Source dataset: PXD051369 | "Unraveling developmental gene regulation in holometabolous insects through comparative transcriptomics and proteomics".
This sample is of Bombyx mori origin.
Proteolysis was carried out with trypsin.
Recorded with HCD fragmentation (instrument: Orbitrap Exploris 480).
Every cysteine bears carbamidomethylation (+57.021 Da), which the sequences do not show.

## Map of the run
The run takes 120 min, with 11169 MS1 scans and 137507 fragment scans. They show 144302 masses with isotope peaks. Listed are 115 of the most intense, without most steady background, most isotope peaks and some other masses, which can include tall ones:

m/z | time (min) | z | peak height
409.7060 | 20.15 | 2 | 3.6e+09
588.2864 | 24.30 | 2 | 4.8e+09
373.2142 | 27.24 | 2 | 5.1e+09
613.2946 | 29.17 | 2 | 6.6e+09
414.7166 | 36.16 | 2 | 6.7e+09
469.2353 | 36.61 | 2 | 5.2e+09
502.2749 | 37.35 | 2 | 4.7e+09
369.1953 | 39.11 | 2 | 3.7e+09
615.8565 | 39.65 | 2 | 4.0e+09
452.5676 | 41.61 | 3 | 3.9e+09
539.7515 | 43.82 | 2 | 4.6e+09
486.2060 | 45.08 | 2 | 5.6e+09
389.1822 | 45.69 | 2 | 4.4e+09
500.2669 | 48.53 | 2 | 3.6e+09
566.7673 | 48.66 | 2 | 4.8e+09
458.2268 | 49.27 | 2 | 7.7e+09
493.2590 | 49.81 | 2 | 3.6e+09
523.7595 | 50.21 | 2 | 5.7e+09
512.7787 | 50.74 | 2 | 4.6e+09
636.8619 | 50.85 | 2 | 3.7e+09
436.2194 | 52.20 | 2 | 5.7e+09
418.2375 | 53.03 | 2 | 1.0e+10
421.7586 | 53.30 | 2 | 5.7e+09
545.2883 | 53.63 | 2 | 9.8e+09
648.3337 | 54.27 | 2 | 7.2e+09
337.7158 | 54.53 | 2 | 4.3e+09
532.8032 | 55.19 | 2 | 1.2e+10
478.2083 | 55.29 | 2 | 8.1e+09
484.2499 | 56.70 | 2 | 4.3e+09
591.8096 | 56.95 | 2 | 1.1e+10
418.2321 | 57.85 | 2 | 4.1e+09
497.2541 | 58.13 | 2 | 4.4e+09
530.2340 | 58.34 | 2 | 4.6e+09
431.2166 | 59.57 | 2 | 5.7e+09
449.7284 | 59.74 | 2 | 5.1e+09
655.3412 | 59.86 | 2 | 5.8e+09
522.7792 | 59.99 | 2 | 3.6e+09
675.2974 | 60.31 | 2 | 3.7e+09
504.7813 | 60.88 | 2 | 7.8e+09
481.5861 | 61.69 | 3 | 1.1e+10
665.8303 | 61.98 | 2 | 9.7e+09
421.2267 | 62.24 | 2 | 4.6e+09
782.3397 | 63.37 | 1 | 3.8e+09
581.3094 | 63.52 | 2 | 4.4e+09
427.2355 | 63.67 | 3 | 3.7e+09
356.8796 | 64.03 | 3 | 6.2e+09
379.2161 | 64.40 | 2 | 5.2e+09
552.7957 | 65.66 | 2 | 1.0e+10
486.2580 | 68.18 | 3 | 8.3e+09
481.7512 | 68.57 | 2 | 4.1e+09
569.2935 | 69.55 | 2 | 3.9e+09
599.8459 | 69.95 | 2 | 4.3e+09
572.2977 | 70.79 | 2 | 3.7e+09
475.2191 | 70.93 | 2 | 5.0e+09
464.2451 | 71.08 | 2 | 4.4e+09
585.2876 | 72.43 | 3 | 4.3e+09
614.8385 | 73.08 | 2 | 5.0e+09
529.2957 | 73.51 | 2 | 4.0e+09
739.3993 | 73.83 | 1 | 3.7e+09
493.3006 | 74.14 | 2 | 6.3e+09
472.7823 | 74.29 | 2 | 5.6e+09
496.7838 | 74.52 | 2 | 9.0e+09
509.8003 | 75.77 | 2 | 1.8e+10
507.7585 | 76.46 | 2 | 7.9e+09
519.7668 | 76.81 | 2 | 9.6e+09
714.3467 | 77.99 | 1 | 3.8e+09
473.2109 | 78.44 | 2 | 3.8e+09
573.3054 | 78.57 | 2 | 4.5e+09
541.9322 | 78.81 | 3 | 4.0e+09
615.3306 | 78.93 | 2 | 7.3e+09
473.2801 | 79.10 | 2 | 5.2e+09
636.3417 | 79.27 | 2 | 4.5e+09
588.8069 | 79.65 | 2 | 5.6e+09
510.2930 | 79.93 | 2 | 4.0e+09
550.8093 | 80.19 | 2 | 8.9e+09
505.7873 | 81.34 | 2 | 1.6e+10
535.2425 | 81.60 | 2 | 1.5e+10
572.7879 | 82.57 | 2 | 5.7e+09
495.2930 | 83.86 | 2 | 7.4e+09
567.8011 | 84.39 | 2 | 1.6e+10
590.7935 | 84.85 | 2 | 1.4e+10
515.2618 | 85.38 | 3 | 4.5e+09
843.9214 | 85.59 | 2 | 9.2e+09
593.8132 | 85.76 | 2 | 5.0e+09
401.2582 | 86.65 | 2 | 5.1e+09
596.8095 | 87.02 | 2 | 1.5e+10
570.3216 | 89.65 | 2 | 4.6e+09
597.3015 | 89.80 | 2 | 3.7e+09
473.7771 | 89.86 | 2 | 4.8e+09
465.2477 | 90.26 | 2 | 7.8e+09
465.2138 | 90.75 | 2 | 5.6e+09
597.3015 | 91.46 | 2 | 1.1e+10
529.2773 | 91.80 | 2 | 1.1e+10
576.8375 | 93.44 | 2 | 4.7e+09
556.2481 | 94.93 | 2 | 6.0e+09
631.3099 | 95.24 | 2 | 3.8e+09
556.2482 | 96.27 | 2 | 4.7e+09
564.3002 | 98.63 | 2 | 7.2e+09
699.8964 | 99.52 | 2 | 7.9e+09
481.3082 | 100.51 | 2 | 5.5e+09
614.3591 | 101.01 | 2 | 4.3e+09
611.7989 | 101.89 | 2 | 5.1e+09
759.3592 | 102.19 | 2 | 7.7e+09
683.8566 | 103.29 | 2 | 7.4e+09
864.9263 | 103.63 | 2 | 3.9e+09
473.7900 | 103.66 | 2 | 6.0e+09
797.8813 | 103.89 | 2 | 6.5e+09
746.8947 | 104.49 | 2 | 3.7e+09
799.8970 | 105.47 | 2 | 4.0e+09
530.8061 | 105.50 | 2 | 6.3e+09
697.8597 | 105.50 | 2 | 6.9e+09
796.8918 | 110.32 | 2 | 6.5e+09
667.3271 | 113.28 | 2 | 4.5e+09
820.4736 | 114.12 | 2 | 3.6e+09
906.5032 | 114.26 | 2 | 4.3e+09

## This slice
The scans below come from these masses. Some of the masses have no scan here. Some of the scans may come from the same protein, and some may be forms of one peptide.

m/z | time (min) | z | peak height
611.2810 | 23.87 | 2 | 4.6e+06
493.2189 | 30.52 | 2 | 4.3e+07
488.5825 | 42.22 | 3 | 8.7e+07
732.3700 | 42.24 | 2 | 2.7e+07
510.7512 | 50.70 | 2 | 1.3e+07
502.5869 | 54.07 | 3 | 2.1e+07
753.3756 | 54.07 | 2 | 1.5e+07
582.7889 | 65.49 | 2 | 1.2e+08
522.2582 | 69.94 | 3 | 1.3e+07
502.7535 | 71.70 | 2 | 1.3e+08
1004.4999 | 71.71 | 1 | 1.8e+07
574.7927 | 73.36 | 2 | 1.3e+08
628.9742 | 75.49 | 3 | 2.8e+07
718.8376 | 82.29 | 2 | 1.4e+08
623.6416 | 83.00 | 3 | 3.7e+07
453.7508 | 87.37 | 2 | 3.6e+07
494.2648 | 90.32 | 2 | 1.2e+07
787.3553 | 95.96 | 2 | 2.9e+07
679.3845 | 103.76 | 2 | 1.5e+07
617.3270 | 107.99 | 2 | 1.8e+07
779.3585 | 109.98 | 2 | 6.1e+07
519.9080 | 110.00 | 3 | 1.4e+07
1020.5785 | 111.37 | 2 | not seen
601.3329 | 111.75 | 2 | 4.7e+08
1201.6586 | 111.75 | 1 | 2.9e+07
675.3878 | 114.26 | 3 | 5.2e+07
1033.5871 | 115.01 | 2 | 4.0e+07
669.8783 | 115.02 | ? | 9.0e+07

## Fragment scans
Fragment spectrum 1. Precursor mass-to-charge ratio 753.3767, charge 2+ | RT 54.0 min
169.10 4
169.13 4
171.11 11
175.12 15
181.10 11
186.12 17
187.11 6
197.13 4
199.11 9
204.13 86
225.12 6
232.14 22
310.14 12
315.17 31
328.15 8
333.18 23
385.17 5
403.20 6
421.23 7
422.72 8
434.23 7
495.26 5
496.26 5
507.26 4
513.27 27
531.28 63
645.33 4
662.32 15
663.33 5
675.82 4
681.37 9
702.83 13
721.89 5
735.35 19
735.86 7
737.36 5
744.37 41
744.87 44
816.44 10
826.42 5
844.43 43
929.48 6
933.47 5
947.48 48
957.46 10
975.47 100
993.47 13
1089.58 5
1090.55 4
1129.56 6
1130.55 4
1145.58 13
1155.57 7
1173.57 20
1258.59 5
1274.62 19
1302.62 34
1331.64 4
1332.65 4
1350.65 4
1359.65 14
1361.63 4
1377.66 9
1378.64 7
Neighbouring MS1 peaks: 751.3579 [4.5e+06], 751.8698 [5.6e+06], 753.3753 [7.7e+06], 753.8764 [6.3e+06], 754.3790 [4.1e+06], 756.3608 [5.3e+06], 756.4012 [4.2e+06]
Fragment assignments: 169.10 is internal PA; 171.11 is internal PT-CO; 181.10 is internal PT-H2O; 186.12 is y2-H2O; 187.11 is y2-NH3; 199.11 is internal PT; 204.13 is y2; 225.12 is b2-H2O; 310.14 is internal PTE-H2O; 315.17 is y3-H2O; 328.15 is internal PTE; 333.18 is y3; 385.17 is internal PTEG; 422.72 is b7²⁺; 434.23 is y4; 496.26 is b4-NH3; 513.27 is b4; 531.28 is y5; 662.32 is y6; 675.82 is y12²⁺; 681.37 is b6; 744.37 is p-H2O²⁺; 744.87 is p-H2O²⁺ 13C; 816.44 is a7; 826.42 is b7-H2O; 844.43 is b7; 947.48 is a8; 957.46 is b8-H2O; 975.47 is b8; 993.47 is y9; 1145.58 is a10; 1155.57 is b10-H2O; 1173.57 is b10; 1274.62 is a11; 1302.62 is b11; 1331.64 is a12; 1332.65 is y12-H2O; 1350.65 is y12; 1359.65 is b12
Rank 1: [+42.0106]-LSNRPAYMPTEGK - 0.85
Protein: Alpha-actinin, sarcomeric (A0A8R2HQU5)

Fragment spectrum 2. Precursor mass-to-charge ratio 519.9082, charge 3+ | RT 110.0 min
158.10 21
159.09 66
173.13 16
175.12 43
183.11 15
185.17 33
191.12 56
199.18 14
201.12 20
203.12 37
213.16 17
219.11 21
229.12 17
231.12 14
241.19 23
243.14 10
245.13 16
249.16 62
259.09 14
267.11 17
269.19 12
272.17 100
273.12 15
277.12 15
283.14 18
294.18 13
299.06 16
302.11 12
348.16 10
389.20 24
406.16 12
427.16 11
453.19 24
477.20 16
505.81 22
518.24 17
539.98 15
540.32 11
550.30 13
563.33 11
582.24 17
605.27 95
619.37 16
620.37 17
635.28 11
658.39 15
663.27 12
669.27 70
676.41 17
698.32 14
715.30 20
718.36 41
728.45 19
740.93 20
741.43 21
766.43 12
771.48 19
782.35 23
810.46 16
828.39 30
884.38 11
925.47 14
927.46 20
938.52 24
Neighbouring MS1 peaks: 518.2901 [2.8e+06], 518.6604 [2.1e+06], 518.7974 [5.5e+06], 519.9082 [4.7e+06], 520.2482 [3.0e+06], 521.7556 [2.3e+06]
Fragment assignments: 159.09 is imm W; 175.12 is y1; 191.12 is a2; 219.11 is b2; 348.16 is b3; 389.20 is y3-CH4SO; 406.16 is internal FEE; 453.19 is y3; 477.20 is b4; 518.24 is y4-CH4SO; 582.24 is y4; 605.27 is y5-CH4SO; 669.27 is y5; 718.36 is y6-CH4SO; 782.35 is y6
Rank 1: AFEEWLLSEM[+15.9949]MR - 0.60; or AFEEWLLSEMM[+15.9949]R - 0.40
Positional isomers that this scan does not fully resolve.
Protein: Alpha-actinin, sarcomeric (A0A8R2HQU5)

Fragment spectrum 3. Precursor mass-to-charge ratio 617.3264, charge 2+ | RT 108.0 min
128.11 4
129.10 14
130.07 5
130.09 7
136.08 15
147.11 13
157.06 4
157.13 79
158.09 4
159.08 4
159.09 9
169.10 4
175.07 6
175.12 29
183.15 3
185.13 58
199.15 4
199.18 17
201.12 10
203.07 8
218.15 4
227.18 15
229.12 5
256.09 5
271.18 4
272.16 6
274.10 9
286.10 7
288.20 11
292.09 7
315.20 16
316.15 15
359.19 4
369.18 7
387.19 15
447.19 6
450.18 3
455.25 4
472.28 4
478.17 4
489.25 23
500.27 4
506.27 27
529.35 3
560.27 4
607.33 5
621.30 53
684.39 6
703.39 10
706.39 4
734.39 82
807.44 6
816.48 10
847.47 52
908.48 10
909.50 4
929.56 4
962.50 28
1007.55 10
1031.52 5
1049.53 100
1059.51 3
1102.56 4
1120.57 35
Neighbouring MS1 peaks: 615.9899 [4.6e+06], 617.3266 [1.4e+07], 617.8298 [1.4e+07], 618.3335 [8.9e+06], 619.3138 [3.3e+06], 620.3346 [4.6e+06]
Fragment assignments: 157.13 is a2; 158.09 is y1-NH3; 159.08 is internal AS; 159.09 is imm W; 175.07 is internal SD-CO; 175.12 is y1; 185.13 is b2; 199.18 is internal LL-CO; 201.12 is internal DL-CO; 203.07 is internal SD; 227.18 is internal LL; 229.12 is internal DL; 256.09 is internal ASD-H2O; 271.18 is y2-NH3; 272.16 is b3; 274.10 is internal ASD; 288.20 is y2; 316.15 is internal SDL; 359.19 is a4; 369.18 is b4-H2O; 387.19 is b4; 447.19 is internal LDW[+31.9898]; 489.25 is y3-NH3; 500.27 is b5; 506.27 is y3; 560.27 is internal LLDW[+31.9898]; 621.30 is y4; 734.39 is y5; 847.47 is y6; 962.50 is y7; 1031.52 is y8-H2O; 1049.53 is y8; 1102.56 is y9-H2O; 1120.57 is y9
Rank 1: LASDLLDW[+31.9898]IR - 0.90
Protein: Alpha-actinin, sarcomeric (A0A8R2HQU5)

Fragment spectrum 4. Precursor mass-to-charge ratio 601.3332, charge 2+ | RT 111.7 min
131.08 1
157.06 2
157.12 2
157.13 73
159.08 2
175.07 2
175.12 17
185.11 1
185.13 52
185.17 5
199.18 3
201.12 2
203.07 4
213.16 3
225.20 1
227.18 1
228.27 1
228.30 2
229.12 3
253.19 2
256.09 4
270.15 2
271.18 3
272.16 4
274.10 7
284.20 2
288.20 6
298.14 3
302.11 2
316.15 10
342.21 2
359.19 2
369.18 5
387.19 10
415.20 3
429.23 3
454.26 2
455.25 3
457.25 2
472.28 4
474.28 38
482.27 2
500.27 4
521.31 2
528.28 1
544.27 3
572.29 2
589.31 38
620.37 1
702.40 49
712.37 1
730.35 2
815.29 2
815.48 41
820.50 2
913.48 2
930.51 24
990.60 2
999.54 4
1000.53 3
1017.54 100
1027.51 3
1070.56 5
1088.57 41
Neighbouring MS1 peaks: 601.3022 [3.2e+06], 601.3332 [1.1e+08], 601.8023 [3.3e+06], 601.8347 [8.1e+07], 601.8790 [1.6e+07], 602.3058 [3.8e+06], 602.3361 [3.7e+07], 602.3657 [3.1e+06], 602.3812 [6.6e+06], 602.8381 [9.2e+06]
Relative to scan 3, this peptide measures about 31.99 Da lighter. The peaks in common include scan 3's b2, b3, b4, b5, y1 and y2. Shifted by that mass: scan 3's y3 to 474.28, y4 to 589.31, y5 to 702.40, y6 to 815.48, y7 to 930.51.
Fragment assignments: 131.08 is internal AS-CO; 157.13 is a2; 159.08 is internal AS; 175.07 is internal SD-CO; 175.12 is y1; 185.13 is b2; 199.18 is internal LL-CO; 201.12 is internal DL-CO; 203.07 is internal SD; 227.18 is internal LL; 229.12 is internal DL; 256.09 is internal ASD-H2O; 271.18 is y2-NH3; 272.16 is b3; 274.10 is internal ASD; 288.20 is y2; 298.14 is internal SDL-H2O; 302.11 is internal DW; 316.15 is internal SDL; 342.21 is internal DLL; 359.19 is a4; 369.18 is b4-H2O; 387.19 is b4; 415.20 is internal LDW; 429.23 is internal SDLL; 457.25 is y3-NH3; 472.28 is a5; 474.28 is y3; 482.27 is b5-H2O; 500.27 is b5; 528.28 is internal LLDW; 572.29 is y4-NH3; 589.31 is y4; 702.40 is y5; 815.48 is y6; 913.48 is y7-NH3; 930.51 is y7; 999.54 is y8-H2O; 1017.54 is y8; 1070.56 is y9-H2O; 1088.57 is y9
Rank 1: LASDLLDWIR - 0.99
Protein: Alpha-actinin, sarcomeric (A0A8R2HQU5)

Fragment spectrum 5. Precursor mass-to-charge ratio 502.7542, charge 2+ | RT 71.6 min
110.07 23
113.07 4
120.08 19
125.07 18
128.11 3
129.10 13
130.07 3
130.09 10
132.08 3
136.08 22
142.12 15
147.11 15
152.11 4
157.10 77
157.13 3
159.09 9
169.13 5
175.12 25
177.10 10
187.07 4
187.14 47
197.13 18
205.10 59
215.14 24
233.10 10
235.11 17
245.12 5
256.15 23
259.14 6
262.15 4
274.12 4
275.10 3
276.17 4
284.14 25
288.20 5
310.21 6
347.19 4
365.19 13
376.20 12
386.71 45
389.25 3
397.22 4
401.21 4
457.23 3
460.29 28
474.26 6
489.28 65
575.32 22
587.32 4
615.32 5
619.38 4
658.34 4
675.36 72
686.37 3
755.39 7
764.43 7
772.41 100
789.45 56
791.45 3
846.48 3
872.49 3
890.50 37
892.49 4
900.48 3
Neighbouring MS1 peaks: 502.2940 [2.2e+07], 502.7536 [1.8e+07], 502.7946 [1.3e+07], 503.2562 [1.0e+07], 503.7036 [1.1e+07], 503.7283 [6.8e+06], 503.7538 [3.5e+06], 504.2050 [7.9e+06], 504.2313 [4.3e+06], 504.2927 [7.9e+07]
Fragment assignments: 159.09 is imm W; 175.12 is y1; 205.10 is a2; 233.10 is b2; 245.12 is y2-NH3; 262.15 is y2; 376.20 is y3; 386.71 is y6²⁺; 397.22 is internal PWL; 489.28 is y4; 675.36 is y5; 755.39 is y6-NH3; 772.41 is y6
Rank 1: TMPWLNSR - 0.99
Protein: Alpha-actinin, sarcomeric (A0A8R2HQU5)
Looks chimeric with: ITLTDAITR, 2+, precursor 502.29. Ions: 215.14 is b2; 276.17 is y2; 389.25 is y3; 460.29 is y4; 575.32 is y5; 789.45 is y7; 890.50 is y8

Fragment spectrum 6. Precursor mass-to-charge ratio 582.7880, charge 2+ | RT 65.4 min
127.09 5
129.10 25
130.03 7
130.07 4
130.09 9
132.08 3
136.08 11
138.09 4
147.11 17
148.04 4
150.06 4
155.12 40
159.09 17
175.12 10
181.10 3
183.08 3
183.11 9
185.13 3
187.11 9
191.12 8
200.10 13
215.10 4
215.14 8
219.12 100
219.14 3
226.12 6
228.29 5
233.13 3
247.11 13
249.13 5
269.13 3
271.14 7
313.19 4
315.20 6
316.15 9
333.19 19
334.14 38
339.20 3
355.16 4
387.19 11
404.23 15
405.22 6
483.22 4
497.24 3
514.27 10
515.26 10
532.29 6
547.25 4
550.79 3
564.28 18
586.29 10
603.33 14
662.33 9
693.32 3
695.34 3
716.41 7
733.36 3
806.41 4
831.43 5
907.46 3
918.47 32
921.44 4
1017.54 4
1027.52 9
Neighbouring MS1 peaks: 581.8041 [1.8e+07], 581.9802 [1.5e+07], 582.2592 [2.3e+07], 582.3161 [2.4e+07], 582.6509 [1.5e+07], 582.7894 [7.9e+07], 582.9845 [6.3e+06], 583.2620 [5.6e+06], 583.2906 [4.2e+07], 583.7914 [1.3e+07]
Fragment assignments: 129.10 is y1-H2O; 130.09 is y1-NH3; 147.11 is y1; 159.09 is imm W; 183.11 is b2-CH4SO; 185.13 is internal IA; 187.11 is internal VS; 200.10 is internal AQ; 219.12 is a2; 247.11 is b2; 271.14 is internal AQA; 313.19 is internal IAQ; 316.15 is internal SDI; 333.19 is y2; 334.14 is b3; 387.19 is internal SDIA; 404.23 is y3; 515.26 is y4-NH3; 532.29 is y4; 550.79 is p-CH4SO²⁺; 603.33 is y5; 716.41 is y6; 831.43 is y7; 918.47 is y8; 1017.54 is y9
Rank 1: M[+15.9949]VSDIAQAWK - 0.99
Protein: Alpha-actinin, sarcomeric (A0A8R2HQU5)

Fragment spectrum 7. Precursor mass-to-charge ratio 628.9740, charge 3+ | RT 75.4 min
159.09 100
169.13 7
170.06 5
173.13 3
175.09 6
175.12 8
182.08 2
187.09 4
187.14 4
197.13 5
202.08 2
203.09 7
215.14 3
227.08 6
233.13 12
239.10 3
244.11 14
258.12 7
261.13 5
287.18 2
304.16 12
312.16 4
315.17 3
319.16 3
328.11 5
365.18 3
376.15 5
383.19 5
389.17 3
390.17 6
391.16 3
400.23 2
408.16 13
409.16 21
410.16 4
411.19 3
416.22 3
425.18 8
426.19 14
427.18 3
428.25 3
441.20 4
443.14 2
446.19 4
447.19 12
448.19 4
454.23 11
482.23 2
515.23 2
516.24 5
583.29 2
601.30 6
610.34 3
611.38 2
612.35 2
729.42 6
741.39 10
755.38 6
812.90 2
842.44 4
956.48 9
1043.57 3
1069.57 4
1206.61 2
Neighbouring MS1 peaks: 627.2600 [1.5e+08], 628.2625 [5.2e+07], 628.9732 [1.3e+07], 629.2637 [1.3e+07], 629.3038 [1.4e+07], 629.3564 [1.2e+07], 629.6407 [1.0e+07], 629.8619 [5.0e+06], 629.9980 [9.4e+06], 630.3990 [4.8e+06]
Fragment assignments: 175.12 is y1; 197.13 is b2-CH4SO; 233.13 is a2; 261.13 is b2; 304.16 is y2; 312.16 is b3-CH4SO; 376.15 is b3; 516.24 is y4; 741.39 is y6; 755.38 is y13²⁺; 812.90 is y14²⁺; 842.44 is y7; 956.48 is y8; 1069.57 is y9
Rank 1: M[+15.9949]LDPDDLINTPKPDER - 0.99
Protein: Alpha-actinin, sarcomeric (A0A8R2HQU5)

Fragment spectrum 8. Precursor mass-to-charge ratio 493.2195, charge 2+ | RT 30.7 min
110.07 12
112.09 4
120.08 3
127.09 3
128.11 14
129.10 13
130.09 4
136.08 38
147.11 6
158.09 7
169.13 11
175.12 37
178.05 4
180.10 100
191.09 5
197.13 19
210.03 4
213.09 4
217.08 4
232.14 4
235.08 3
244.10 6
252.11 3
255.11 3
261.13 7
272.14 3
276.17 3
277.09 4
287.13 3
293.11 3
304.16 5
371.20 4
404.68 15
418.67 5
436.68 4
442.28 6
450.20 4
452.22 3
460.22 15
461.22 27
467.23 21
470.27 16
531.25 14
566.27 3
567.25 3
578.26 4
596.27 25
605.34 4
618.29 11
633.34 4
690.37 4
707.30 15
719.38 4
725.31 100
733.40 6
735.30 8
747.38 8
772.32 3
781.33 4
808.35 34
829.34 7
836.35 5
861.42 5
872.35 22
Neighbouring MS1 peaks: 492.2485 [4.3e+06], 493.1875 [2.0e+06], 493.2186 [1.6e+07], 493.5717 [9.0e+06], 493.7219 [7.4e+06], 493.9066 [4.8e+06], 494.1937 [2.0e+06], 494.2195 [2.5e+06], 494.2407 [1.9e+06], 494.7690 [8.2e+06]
Fragment assignments: 112.09 is imm R-NH3; 136.08 is imm Y; 158.09 is y1-NH3; 175.12 is y1; 197.13 is b2-CH4SO; 261.13 is b2; 287.13 is y2-NH3; 304.16 is y2; 404.68 is y6-CH4SO²⁺; 436.68 is y6²⁺; 450.20 is y3-NH3; 461.22 is p-CH4SO²⁺; 467.23 is y3; 578.26 is y4-H2O; 596.27 is y4; 707.30 is y5-H2O; 725.31 is y5; 808.35 is y6-CH4SO; 872.35 is y6
Rank 1: LM[+15.9949]EEYER - 0.99
Protein: Alpha-actinin, sarcomeric (A0A8R2HQU5)

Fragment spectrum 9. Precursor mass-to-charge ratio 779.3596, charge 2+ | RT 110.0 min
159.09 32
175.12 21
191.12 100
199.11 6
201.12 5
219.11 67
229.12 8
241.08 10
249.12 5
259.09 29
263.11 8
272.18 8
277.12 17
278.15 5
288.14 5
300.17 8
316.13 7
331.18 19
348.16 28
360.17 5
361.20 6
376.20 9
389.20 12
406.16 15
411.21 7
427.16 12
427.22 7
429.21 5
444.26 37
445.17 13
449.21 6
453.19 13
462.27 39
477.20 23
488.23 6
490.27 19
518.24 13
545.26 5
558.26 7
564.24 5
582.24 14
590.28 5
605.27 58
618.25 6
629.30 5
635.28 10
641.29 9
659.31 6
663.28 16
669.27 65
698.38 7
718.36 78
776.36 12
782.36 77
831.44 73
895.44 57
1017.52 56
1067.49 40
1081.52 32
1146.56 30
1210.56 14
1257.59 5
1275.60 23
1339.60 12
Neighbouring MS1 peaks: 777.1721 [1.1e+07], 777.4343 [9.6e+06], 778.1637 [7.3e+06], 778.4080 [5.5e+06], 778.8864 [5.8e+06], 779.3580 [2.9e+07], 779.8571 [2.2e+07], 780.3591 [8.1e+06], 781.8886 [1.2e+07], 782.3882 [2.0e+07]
Fragment assignments: 159.09 is imm W; 175.12 is y1; 191.12 is a2; 201.12 is internal LS; 219.11 is b2; 241.08 is internal EE-H2O; 249.12 is internal FE-CO; 259.09 is internal EE; 272.18 is internal WL-CO; 277.12 is internal FE; 288.14 is internal EW-CO; 300.17 is internal WL; 316.13 is internal EW; 348.16 is b3; 389.20 is y3-CH4SO; 406.16 is internal FEE; 411.21 is internal EWL-H2O; 427.16 is internal EEW-H2O; 429.21 is internal EWL; 445.17 is internal EEW; 449.21 is a4; 453.19 is y3; 477.20 is b4; 518.24 is y4-CH4SO; 558.26 is internal EEWL; 582.24 is y4; 605.27 is y5-CH4SO; 635.28 is a5; 663.28 is b5; 669.27 is y5; 718.36 is y6-CH4SO; 776.36 is b6; 782.36 is y6; 831.44 is y7-CH4SO; 895.44 is y7; 1017.52 is y8-CH4SO; 1081.52 is y8; 1146.56 is y9-CH4SO; 1210.56 is y9; 1275.60 is y10-CH4SO; 1339.60 is y10
Rank 1: AFEEWLLSEMM[+15.9949]R - 0.55; or AFEEWLLSEM[+15.9949]MR - 0.40
Positional isomers that this scan does not fully resolve.
Protein: Alpha-actinin, sarcomeric (A0A8R2HQU5)

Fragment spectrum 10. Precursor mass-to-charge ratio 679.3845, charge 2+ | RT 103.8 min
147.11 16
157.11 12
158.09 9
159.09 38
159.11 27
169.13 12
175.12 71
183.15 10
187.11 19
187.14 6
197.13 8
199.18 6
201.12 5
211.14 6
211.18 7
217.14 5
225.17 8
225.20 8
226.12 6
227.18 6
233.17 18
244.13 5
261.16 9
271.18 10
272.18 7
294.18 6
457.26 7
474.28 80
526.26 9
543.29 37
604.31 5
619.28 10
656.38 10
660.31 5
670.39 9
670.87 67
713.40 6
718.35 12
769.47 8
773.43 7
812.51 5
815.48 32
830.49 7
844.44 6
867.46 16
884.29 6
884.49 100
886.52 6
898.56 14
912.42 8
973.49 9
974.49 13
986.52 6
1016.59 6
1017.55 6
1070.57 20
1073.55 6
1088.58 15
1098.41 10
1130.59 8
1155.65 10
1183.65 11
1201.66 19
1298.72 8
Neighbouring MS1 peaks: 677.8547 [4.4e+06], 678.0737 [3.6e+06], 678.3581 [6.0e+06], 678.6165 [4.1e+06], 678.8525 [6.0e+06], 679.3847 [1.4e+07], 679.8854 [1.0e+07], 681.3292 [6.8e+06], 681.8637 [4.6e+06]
Relative to scan 4, the neutral mass is about 156.10 Da heavier. Shared peaks include scan 4's y1, y3, y6, y8 and y9. Shifted by that mass: that scan's b4 to 543.29 (b5 here), b5 to 656.38 (b6 here).
Fragment assignments: 157.11 is y1-H2O; 158.09 is y1-NH3; 159.09 is imm W; 175.12 is y1; 199.18 is internal LL-CO; 227.18 is internal LL; 271.18 is y2-NH3; 457.26 is y3-NH3; 474.28 is y3; 526.26 is b5-NH3; 543.29 is b5; 656.38 is b6; 670.87 is p-NH3²⁺; 815.48 is y6; 867.46 is b8-NH3; 884.49 is b8; 1017.55 is y8; 1070.57 is b9; 1088.58 is y9; 1155.65 is a10; 1183.65 is b10; 1201.66 is y10
Rank 1: RLASDLLDWIR - 0.99
Protein: Alpha-actinin, sarcomeric (A0A8R2HQU5)

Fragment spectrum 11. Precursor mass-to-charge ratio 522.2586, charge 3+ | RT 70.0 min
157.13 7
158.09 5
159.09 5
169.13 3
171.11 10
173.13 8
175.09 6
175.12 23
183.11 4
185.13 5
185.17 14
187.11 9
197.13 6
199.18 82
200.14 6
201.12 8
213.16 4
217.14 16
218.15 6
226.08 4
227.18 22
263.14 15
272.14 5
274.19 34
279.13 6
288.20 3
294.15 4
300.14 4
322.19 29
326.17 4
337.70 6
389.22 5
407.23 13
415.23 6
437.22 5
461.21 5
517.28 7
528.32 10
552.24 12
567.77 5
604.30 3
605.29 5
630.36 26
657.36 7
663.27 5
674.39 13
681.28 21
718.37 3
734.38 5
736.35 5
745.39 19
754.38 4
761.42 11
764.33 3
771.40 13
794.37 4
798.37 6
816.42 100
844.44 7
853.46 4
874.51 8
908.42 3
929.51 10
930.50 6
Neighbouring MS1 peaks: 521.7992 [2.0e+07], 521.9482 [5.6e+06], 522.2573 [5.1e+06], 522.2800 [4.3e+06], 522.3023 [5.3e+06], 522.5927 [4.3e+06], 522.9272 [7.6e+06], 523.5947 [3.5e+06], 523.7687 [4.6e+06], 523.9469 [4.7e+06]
Fragment assignments: 158.09 is y1-NH3; 175.12 is y1; 183.11 is b2-NH3; 200.14 is b2; 322.19 is y2; 415.23 is b5; 437.22 is y3; 528.32 is b6; 552.24 is y4; 657.36 is b7; 663.27 is y5-H2O; 754.38 is b8-NH3; 771.40 is b8; 794.37 is y6; 908.42 is y7
Rank 1: KAGTGIENIEDDFR - 0.99
Protein: Alpha-actinin, sarcomeric (A0A8R2HQU5)
Looks chimeric with: LIADLQDVR, 2+, precursor 521.80. Ions: 227.18 is b2; 274.19 is y2; 389.22 is y3; 517.28 is y4; 630.36 is y5; 745.39 is y6; 816.42 is y7; 929.51 is y8

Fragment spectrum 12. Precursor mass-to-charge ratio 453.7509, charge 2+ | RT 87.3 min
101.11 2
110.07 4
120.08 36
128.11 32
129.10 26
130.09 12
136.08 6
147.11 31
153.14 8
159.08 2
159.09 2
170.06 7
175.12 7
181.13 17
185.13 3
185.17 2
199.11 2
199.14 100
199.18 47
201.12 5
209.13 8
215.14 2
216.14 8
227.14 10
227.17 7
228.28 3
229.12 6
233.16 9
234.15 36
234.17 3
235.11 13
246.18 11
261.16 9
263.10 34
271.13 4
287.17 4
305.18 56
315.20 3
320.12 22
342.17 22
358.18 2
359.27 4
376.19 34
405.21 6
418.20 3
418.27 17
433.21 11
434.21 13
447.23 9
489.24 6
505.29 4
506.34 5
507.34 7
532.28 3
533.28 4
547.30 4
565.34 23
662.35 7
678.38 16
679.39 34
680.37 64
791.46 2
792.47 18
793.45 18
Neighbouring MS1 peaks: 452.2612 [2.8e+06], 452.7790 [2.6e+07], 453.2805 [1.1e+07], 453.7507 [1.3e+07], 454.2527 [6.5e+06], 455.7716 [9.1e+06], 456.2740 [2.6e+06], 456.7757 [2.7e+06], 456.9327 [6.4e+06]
Fragment assignments: 101.11 is imm K; 120.08 is imm F; 129.10 is y1-H2O; 130.09 is y1-NH3; 147.11 is y1; 159.08 is internal AS; 185.13 is internal IA; 199.14 is a2; 201.12 is y4-NH3²⁺; 209.13 is b2-H2O; 216.14 is y2-H2O; 227.14 is b2; 229.12 is internal LD; 233.16 is internal FI-CO; 234.15 is y2; 235.11 is internal DF-CO; 261.16 is internal FI; 263.10 is internal DF; 287.17 is y3-H2O; 305.18 is y3; 342.17 is b3; 376.19 is internal LDF; 418.27 is y4; 447.23 is internal DFIA; 489.24 is b4; 565.34 is y5; 662.35 is y6-H2O; 680.37 is y6; 793.45 is y7
Rank 1: [+42.0106]-ALDFIASK - 0.90
Protein: Alpha-actinin, sarcomeric (A0A8R2HQU5)

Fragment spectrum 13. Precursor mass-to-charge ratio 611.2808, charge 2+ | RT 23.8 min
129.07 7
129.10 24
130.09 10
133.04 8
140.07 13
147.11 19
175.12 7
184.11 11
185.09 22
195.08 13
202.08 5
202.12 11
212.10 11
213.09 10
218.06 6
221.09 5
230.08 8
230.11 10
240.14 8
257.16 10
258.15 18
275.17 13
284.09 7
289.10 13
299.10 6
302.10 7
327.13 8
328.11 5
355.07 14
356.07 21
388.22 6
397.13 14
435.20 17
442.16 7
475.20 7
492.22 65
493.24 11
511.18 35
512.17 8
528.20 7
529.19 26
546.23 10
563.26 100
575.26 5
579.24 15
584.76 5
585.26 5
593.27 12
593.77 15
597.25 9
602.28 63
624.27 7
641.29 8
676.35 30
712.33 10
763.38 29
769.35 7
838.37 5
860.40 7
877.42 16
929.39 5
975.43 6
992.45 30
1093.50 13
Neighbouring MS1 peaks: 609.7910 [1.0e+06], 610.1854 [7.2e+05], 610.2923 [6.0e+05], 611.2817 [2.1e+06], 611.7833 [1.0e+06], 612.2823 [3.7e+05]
Fragment assignments: 129.07 is internal AG; 129.10 is y1-H2O; 130.09 is y1-NH3; 133.04 is imm C(cam); 147.11 is y1; 202.08 is internal NS; 202.12 is a2; 212.10 is b2-H2O; 213.09 is b2-NH3; 218.06 is internal GC; 230.08 is internal DN; 230.11 is b2; 257.16 is y2-H2O; 258.15 is y2-NH3; 275.17 is y2; 289.10 is internal CQ; 327.13 is b3-H2O; 328.11 is b3-NH3; 435.20 is y3; 442.16 is b4-NH3; 475.20 is y4-NH3; 492.22 is y4; 528.20 is b5-H2O; 529.19 is b5-NH3; 563.26 is y5; 602.28 is p-H2O²⁺; 641.29 is b6-H2O; 676.35 is y6; 712.33 is b7-H2O; 763.38 is y7; 769.35 is b8-H2O; 860.40 is y8-NH3; 877.42 is y8; 929.39 is b9-H2O; 975.43 is y9-NH3; 992.45 is y9; 1093.50 is y10
Rank 1: QTDNSLAGCQK - 0.99
Protein: Alpha-actinin, sarcomeric (A0A8R2HQU5)

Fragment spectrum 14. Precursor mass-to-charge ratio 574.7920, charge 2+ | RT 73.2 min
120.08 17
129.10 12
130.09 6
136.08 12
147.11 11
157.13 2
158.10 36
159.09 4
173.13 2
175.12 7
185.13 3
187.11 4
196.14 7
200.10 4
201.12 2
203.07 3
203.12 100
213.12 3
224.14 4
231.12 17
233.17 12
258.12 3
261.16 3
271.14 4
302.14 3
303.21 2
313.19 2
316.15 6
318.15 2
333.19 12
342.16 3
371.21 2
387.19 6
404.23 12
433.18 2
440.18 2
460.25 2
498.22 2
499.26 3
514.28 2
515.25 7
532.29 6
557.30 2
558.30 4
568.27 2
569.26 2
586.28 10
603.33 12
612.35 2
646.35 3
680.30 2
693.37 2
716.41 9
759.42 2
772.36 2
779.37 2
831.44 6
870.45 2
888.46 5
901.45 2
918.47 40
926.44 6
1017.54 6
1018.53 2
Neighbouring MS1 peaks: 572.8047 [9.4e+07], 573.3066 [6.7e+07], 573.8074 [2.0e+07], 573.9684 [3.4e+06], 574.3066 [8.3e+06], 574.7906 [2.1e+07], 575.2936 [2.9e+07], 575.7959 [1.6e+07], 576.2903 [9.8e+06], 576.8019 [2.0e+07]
Against scan 6, the neutral mass is about 15.99 Da lighter. The peaks in common include that scan's y2, y3, y4, y5, y6, y7, y8 and y9. Shifted by that mass: that scan's b2 to 231.12, b3 to 318.15.
Fragment assignments: 129.10 is y1-H2O; 130.09 is y1-NH3; 147.11 is y1; 157.13 is internal IA-CO; 159.09 is imm W; 185.13 is internal IA; 187.11 is internal VS; 200.10 is internal AQ; 203.12 is a2; 231.12 is b2; 258.12 is internal AW; 271.14 is internal AQA; 302.14 is internal VSD; 313.19 is internal IAQ; 316.15 is internal SDI; 318.15 is b3; 333.19 is y2; 387.19 is internal SDIA; 404.23 is y3; 433.18 is b4; 514.28 is y4-H2O; 532.29 is y4; 603.33 is y5; 716.41 is y6; 831.44 is y7; 901.45 is y8-NH3; 918.47 is y8; 1017.54 is y9
Rank 1: MVSDIAQAWK - 0.99
Protein: Alpha-actinin, sarcomeric (A0A8R2HQU5)

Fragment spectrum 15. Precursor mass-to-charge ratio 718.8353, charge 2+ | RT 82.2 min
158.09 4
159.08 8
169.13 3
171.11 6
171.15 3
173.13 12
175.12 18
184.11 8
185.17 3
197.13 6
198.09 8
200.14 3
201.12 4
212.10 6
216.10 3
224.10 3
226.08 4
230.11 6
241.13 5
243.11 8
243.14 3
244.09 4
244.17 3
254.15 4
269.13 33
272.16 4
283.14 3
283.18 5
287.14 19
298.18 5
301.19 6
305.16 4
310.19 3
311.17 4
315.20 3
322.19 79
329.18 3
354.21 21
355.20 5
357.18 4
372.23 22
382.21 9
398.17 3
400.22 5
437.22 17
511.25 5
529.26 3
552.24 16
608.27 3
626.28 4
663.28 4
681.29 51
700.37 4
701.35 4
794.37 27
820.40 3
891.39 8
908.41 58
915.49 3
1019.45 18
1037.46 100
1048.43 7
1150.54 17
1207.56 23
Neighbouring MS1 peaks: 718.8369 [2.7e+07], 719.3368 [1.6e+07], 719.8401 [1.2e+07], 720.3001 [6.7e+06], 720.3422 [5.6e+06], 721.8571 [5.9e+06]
Compared with scan 11, this peptide measures about 128.10 Da lighter. Shared peaks include scan 11's y1, y2, y3, y4, y6 and y7. Moved by the same mass: that scan's b5 to 287.14 (b4 here), b6 to 400.22 (b5 here), b7 to 529.26 (b6 here).
Fragment assignments: 158.09 is y1-NH3; 159.08 is internal GT; 171.11 is internal GI; 175.12 is y1; 198.09 is internal GTG-H2O; 212.10 is b3-H2O; 216.10 is internal GTG; 226.08 is internal EN-H2O; 230.11 is b3; 243.14 is internal IE; 244.09 is internal EN; 254.15 is internal TGI-H2O; 269.13 is b4-H2O; 272.16 is internal TGI; 287.14 is b4; 305.16 is y2-NH3; 322.19 is y2; 329.18 is internal GTGI; 357.18 is internal IEN; 372.23 is a5; 382.21 is b5-H2O; 400.22 is b5; 437.22 is y3; 511.25 is b6-H2O; 529.26 is b6; 552.24 is y4; 626.28 is b7-NH3; 663.28 is y5-H2O; 681.29 is y5; 794.37 is y6; 891.39 is y7-NH3; 908.41 is y7; 1019.45 is y8-H2O; 1037.46 is y8; 1150.54 is y9; 1207.56 is y10
Rank 1: AGTGIENIEDDFR - 0.99
Protein: Alpha-actinin, sarcomeric (A0A8R2HQU5)

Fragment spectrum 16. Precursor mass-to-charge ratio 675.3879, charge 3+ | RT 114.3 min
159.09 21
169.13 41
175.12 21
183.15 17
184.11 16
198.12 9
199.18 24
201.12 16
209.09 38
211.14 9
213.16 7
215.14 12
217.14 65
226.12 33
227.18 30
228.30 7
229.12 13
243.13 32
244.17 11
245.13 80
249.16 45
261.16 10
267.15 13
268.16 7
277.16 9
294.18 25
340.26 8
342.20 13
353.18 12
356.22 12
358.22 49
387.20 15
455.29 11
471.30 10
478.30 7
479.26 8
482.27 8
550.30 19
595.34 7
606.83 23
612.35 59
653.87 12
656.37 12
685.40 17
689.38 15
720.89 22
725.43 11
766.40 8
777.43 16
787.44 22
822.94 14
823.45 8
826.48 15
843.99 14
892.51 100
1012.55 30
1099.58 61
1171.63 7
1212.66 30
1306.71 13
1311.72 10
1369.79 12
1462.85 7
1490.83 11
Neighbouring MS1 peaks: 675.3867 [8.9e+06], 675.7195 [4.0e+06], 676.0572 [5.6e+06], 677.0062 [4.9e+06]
Fragment assignments: 175.12 is y1; 183.15 is internal LP-CO; 199.18 is internal LL-CO; 201.12 is internal IS; 211.14 is internal LP; 213.16 is internal VI; 215.14 is internal TL; 217.14 is a2; 227.18 is internal LL; 229.12 is internal EV; 243.13 is internal LE; 245.13 is b2; 340.26 is internal LLL; 342.20 is internal LEV; 356.22 is internal LLE; 358.22 is b3; 387.20 is y3; 455.29 is internal LLEV; 471.30 is b4; 550.30 is y10²⁺; 606.83 is y11²⁺; 612.35 is y5; 656.37 is y12²⁺; 720.89 is y13²⁺; 725.43 is y6; 777.43 is y14²⁺; 826.48 is y7; 1012.55 is y9; 1099.58 is y10; 1212.66 is y11; 1311.72 is y12
Rank 1: LMLLLEVISGETLPKPDR - 0.99
Protein: Alpha-actinin, sarcomeric (A0A8R2HQU5)

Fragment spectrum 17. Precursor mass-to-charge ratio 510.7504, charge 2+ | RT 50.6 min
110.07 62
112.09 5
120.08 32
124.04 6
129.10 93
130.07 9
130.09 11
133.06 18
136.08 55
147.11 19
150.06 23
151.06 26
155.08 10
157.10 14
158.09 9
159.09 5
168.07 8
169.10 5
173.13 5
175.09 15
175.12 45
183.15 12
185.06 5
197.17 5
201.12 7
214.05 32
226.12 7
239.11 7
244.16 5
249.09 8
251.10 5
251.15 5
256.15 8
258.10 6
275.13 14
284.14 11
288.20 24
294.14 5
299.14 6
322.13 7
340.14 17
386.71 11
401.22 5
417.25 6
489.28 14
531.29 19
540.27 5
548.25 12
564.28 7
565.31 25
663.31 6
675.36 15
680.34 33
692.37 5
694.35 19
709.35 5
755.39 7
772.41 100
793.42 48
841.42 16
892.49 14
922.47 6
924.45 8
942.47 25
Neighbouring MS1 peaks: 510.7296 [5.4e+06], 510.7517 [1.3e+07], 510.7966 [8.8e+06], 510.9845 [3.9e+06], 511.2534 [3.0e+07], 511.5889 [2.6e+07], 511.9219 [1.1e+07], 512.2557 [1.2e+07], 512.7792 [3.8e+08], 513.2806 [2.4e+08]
Relative to scan 5, this peptide measures about 15.99 Da heavier. The peaks in common include scan 5's y1, y4, y5, y6 and y6²⁺. Shifted by that mass: that scan's b2 to 249.09.
Fragment assignments: 112.09 is imm R-NH3; 158.09 is y1-NH3; 159.09 is imm W; 175.12 is y1; 249.09 is b2; 386.71 is y6²⁺; 489.28 is y4; 675.36 is y5; 755.39 is y6-NH3; 772.41 is y6
Rank 1: TM[+15.9949]PWLNSR - 0.98
Protein: Alpha-actinin, sarcomeric (A0A8R2HQU5)

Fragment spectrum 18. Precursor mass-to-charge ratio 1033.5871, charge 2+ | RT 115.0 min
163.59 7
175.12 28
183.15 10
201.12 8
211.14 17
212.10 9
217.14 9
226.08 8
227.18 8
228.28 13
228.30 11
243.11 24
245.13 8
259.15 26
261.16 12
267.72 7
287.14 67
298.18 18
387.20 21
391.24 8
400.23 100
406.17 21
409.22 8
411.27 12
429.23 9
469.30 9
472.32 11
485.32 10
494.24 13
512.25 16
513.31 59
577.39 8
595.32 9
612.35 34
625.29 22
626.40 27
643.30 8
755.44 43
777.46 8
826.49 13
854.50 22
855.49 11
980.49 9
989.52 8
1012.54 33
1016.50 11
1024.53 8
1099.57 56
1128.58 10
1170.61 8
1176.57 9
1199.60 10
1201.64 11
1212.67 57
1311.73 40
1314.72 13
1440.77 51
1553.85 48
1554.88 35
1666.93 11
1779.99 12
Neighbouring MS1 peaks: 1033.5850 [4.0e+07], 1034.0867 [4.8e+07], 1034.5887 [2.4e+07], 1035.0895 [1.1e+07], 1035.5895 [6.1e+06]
Compared with scan 16, the neutral mass is about 42.02 Da heavier. Recurring here: scan 16's y1, y3, y5, y7, y9, y10, y11 and y12. Shifted by that mass: that scan's b2 to 287.14, b3 to 400.23, b4 to 513.31.
Fragment assignments: 175.12 is y1; 183.15 is internal LP-CO; 201.12 is internal IS; 211.14 is internal LP; 217.14 is internal ML-CO; 227.18 is internal LL; 245.13 is internal ML; 259.15 is a2; 287.14 is b2; 387.20 is y3; 400.23 is b3; 469.30 is internal LLLE; 513.31 is b4; 595.32 is y5-NH3; 612.35 is y5; 626.40 is b5; 755.44 is b6; 826.49 is y7; 854.50 is b7; 1012.54 is y9; 1099.57 is y10; 1212.67 is y11; 1311.73 is y12; 1440.77 is y13; 1553.85 is y14; 1666.93 is y15
Rank 1: [+42.0106]-LMLLLEVISGETLPKPDR - 0.85
Protein: Alpha-actinin, sarcomeric (A0A8R2HQU5)

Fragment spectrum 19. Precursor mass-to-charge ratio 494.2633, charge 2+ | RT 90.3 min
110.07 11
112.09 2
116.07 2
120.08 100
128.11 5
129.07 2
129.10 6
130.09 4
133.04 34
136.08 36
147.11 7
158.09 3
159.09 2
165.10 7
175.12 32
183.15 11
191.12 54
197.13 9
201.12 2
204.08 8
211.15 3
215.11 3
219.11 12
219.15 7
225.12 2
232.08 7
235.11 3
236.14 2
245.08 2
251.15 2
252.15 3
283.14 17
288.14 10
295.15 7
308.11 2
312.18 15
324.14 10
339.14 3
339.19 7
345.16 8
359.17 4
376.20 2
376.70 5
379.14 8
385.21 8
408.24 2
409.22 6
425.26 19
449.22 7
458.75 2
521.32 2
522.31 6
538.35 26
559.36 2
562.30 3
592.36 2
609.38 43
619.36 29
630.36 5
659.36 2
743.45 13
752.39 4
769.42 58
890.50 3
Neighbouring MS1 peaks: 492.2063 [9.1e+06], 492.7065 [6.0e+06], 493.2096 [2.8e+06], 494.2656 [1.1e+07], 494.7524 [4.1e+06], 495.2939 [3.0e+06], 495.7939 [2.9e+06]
Fragment assignments: 110.07 is imm H; 112.09 is imm R-NH3; 120.08 is imm F; 133.04 is imm C(cam); 158.09 is y1-NH3; 175.12 is y1; 191.12 is a2; 204.08 is internal CA-CO; 219.11 is b2; 232.08 is internal CA; 251.15 is internal IH; 295.15 is y2-NH3; 308.11 is internal FC; 312.18 is y2; 345.16 is internal CAL; 376.70 is y6-NH3²⁺; 379.14 is b3; 385.21 is y6²⁺; 408.24 is y3-NH3; 425.26 is y3; 458.75 is y7²⁺; 521.32 is y4-NH3; 538.35 is y4; 592.36 is y5-NH3; 609.38 is y5; 752.39 is y6-NH3; 769.42 is y6
Rank 1: AFCALIHR - 0.99
Protein: Alpha-actinin, sarcomeric (A0A8R2HQU5)

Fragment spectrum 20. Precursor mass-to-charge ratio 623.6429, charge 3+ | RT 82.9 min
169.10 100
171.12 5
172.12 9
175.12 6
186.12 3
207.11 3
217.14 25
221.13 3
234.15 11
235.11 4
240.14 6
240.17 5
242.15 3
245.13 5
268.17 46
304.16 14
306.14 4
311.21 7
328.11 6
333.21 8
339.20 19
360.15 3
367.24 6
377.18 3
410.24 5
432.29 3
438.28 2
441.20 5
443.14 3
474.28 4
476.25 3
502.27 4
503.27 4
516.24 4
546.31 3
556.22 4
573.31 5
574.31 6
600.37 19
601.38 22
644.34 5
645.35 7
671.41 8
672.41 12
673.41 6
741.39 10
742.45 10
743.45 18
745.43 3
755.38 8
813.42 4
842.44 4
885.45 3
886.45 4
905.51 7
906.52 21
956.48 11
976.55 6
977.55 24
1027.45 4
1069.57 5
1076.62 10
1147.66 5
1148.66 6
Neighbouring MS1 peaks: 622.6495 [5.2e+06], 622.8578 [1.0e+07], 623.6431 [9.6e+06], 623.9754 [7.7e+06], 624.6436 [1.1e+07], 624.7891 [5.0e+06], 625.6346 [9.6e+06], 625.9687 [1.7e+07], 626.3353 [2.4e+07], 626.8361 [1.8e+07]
Compared with scan 7, the neutral mass is about 15.99 Da lighter. Recurring here: scan 7's y1, y2, y4, y6, y7, y8, y9 and y13²⁺. Moved by the same mass: scan 7's b2 to 245.13.
Fragment assignments: 175.12 is y1; 217.14 is a2; 245.13 is b2; 304.16 is y2; 516.24 is y4; 644.34 is y5; 741.39 is y6; 755.38 is y13²⁺; 842.44 is y7; 956.48 is y8; 1069.57 is y9
Rank 1: MLDPDDLINTPKPDER - 0.99
Protein: Alpha-actinin, sarcomeric (A0A8R2HQU5)

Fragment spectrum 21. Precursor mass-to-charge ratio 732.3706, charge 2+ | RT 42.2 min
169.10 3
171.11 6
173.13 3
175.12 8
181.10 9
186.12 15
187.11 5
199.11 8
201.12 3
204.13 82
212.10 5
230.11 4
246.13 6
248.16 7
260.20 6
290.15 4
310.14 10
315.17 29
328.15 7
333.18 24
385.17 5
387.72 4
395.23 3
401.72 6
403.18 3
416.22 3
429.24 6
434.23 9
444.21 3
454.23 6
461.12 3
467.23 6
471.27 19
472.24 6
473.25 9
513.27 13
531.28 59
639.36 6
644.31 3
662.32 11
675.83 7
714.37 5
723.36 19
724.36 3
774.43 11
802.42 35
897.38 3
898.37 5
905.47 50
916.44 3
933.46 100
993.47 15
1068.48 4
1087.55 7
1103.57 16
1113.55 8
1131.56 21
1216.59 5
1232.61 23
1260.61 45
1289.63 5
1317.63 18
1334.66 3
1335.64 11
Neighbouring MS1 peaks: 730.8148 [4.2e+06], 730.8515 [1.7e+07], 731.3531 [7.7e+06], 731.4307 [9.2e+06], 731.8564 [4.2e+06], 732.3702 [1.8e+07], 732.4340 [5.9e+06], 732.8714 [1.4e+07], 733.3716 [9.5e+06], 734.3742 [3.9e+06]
Against scan 1, this peptide measures about 42.01 Da lighter. The peaks in common include that scan's y2, y3, y4, y5, y6, y9 and y12²⁺. Shifted by that mass, divided by the ion's charge: scan 1's b4 to 471.27, b6 to 639.36, b7 to 802.42, b7²⁺ to 401.72, b8 to 933.46.
Fragment assignments: 169.10 is internal PA; 171.11 is internal PT-CO; 173.13 is a2; 181.10 is internal PT-H2O; 186.12 is y2-H2O; 187.11 is y2-NH3; 199.11 is internal PT; 201.12 is b2; 204.13 is y2; 310.14 is internal PTE-H2O; 315.17 is b3; 328.15 is internal PTE; 333.18 is y3; 385.17 is internal PTEG; 401.72 is b7²⁺; 416.22 is y4-H2O; 434.23 is y4; 467.23 is b8²⁺; 471.27 is b4; 513.27 is y5-H2O; 531.28 is y5; 639.36 is b6; 644.31 is y6-H2O; 662.32 is y6; 675.83 is y12²⁺; 723.36 is p-H2O²⁺; 774.43 is a7; 802.42 is b7; 905.47 is a8; 916.44 is b8-NH3; 933.46 is b8; 993.47 is y9; 1103.57 is a10; 1113.55 is b10-H2O; 1131.56 is b10; 1232.61 is a11; 1260.61 is b11; 1289.63 is a12; 1317.63 is b12
Rank 1: LSNRPAYMPTEGK - 0.99
Protein: Alpha-actinin, sarcomeric (A0A8R2HQU5)

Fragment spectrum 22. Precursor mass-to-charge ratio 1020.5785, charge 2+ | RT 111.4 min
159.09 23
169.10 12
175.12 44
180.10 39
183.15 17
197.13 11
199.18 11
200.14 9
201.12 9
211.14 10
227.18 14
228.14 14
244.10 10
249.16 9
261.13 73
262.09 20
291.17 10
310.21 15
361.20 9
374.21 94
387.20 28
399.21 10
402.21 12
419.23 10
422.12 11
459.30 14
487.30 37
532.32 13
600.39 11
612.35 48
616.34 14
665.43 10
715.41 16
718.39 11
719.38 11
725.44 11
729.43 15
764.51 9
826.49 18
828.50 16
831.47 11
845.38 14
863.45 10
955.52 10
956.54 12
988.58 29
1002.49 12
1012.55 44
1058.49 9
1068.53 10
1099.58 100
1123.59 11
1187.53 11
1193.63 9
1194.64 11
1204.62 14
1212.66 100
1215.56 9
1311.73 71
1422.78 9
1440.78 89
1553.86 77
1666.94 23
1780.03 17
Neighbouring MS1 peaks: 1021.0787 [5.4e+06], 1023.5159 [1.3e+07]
Relative to scan 16, the neutral mass is about 16.00 Da heavier. Recurring here: scan 16's y1, y3, y5, y7, y9, y10, y11 and y12. Shifted by that mass: scan 16's b2 to 261.13, b3 to 374.21, b4 to 487.30.
Fragment assignments: 175.12 is y1; 183.15 is internal LP-CO; 197.13 is b2-CH4SO; 199.18 is internal LL-CO; 201.12 is internal IS; 211.14 is internal LP; 227.18 is internal LL; 261.13 is b2; 310.21 is b3-CH4SO; 374.21 is b3; 387.20 is y3; 459.30 is a4; 487.30 is b4; 600.39 is b5; 612.35 is y5; 729.43 is b6; 826.49 is y7; 828.50 is b7; 955.52 is y8; 988.58 is p-CH4SO²⁺; 1012.55 is y9; 1099.58 is y10; 1194.64 is y11-H2O; 1212.66 is y11; 1311.73 is y12; 1440.78 is y13; 1553.86 is y14; 1666.94 is y15; 1780.03 is y16
Rank 1: LM[+15.9949]LLLEVISGETLPKPDR - 0.99
Protein: Alpha-actinin, sarcomeric (A0A8R2HQU5)

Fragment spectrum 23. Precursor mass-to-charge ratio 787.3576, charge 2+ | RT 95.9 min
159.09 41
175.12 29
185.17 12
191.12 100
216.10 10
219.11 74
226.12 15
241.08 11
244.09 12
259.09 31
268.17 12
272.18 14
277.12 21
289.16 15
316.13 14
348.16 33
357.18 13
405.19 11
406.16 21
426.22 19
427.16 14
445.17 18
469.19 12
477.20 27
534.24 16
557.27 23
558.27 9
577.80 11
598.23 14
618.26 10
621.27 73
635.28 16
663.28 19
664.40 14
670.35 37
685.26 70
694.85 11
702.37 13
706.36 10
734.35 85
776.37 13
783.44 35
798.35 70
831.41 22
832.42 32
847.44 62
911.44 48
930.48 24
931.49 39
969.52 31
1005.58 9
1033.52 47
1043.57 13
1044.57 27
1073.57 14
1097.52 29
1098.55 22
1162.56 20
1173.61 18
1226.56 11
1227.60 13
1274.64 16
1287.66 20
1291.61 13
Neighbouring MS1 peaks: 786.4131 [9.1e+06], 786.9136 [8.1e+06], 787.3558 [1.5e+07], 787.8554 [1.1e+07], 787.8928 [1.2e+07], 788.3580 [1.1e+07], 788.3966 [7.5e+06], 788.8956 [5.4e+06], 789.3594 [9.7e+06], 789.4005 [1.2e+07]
Fragment assignments: 159.09 is imm W; 175.12 is y1; 191.12 is a2; 219.11 is b2; 348.16 is b3; 405.19 is y3-CH4SO; 406.16 is internal FEE; 427.16 is internal EEW-H2O; 445.17 is internal EEW; 469.19 is y3; 477.20 is b4; 534.24 is y4-CH4SO; 598.23 is y4; 621.27 is y5-CH4SO; 635.28 is a5; 663.28 is b5; 685.26 is y5; 734.35 is y6-CH4SO; 776.37 is b6; 798.35 is y6; 847.44 is y7-CH4SO; 911.44 is y7; 1097.52 is y8; 1162.56 is y9-CH4SO; 1226.56 is y9; 1291.61 is y10-CH4SO
Rank 1: AFEEWLLSEM[+15.9949]M[+15.9949]R - 0.99
Protein: Alpha-actinin, sarcomeric (A0A8R2HQU5)
Looks chimeric with: ATLNELVEYIHGGR, 2+, precursor 786.41. Ions: 289.16 is y3; 426.22 is y4; 702.37 is y6; 831.41 is y7; 930.48 is y8; 1033.52 is b9; 1043.57 is y9

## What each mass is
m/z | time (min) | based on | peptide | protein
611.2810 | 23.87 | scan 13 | QTDNSLAGCQK | Alpha-actinin, sarcomeric (A0A8R2HQU5)
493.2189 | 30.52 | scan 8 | LM[+15.9949]EEYER | Alpha-actinin, sarcomeric (A0A8R2HQU5)
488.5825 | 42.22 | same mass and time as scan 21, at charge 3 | LSNRPAYMPTEGK | Alpha-actinin, sarcomeric (A0A8R2HQU5)
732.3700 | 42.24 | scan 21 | LSNRPAYMPTEGK | Alpha-actinin, sarcomeric (A0A8R2HQU5)
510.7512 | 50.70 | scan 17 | TM[+15.9949]PWLNSR | Alpha-actinin, sarcomeric (A0A8R2HQU5)
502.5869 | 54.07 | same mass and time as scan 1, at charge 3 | [+42.0106]-LSNRPAYMPTEGK | Alpha-actinin, sarcomeric (A0A8R2HQU5)
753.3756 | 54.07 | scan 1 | [+42.0106]-LSNRPAYMPTEGK | Alpha-actinin, sarcomeric (A0A8R2HQU5)
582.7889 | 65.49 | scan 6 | M[+15.9949]VSDIAQAWK | Alpha-actinin, sarcomeric (A0A8R2HQU5)
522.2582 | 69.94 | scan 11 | KAGTGIENIEDDFR | Alpha-actinin, sarcomeric (A0A8R2HQU5)
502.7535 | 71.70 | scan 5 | TMPWLNSR | Alpha-actinin, sarcomeric (A0A8R2HQU5)
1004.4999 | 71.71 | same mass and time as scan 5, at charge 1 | TMPWLNSR | Alpha-actinin, sarcomeric (A0A8R2HQU5)
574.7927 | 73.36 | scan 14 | MVSDIAQAWK | Alpha-actinin, sarcomeric (A0A8R2HQU5)
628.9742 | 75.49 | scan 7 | M[+15.9949]LDPDDLINTPKPDER | Alpha-actinin, sarcomeric (A0A8R2HQU5)
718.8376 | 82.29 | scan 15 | AGTGIENIEDDFR | Alpha-actinin, sarcomeric (A0A8R2HQU5)
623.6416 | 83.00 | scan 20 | MLDPDDLINTPKPDER | Alpha-actinin, sarcomeric (A0A8R2HQU5)
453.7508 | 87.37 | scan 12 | [+42.0106]-ALDFIASK | Alpha-actinin, sarcomeric (A0A8R2HQU5)
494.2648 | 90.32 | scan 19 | AFCALIHR | Alpha-actinin, sarcomeric (A0A8R2HQU5)
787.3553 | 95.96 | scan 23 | AFEEWLLSEM[+15.9949]M[+15.9949]R | Alpha-actinin, sarcomeric (A0A8R2HQU5)
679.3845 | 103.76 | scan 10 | RLASDLLDWIR | Alpha-actinin, sarcomeric (A0A8R2HQU5)
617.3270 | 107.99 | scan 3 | LASDLLDW[+31.9898]IR | Alpha-actinin, sarcomeric (A0A8R2HQU5)
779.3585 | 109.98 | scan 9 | AFEEWLLSEMM[+15.9949]R (site uncertain) | Alpha-actinin, sarcomeric (A0A8R2HQU5)
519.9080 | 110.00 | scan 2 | AFEEWLLSEM[+15.9949]MR (site uncertain) | Alpha-actinin, sarcomeric (A0A8R2HQU5)
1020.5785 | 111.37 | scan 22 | LM[+15.9949]LLLEVISGETLPKPDR | Alpha-actinin, sarcomeric (A0A8R2HQU5)
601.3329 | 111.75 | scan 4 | LASDLLDWIR | Alpha-actinin, sarcomeric (A0A8R2HQU5)
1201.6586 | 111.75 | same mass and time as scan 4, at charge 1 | LASDLLDWIR | Alpha-actinin, sarcomeric (A0A8R2HQU5)
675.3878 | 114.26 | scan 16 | LMLLLEVISGETLPKPDR | Alpha-actinin, sarcomeric (A0A8R2HQU5)
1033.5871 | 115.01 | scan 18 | [+42.0106]-LMLLLEVISGETLPKPDR | Alpha-actinin, sarcomeric (A0A8R2HQU5)
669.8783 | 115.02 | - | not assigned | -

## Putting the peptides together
- Scans 1, 2, 3, 4, 5, 6, 7, 8, 9, 10, 11, 12, 13, 14, 15, 16, 17, 18, 19, 20, 21, 22 and 23: 14 peptides of Alpha-actinin, sarcomeric (A0A8R2HQU5). These scans cover residues 54-67, 72-89, 103-110, 185-192, 228-243, 308-324, 326-344, 380-402 and 410-421 of its 925 residues.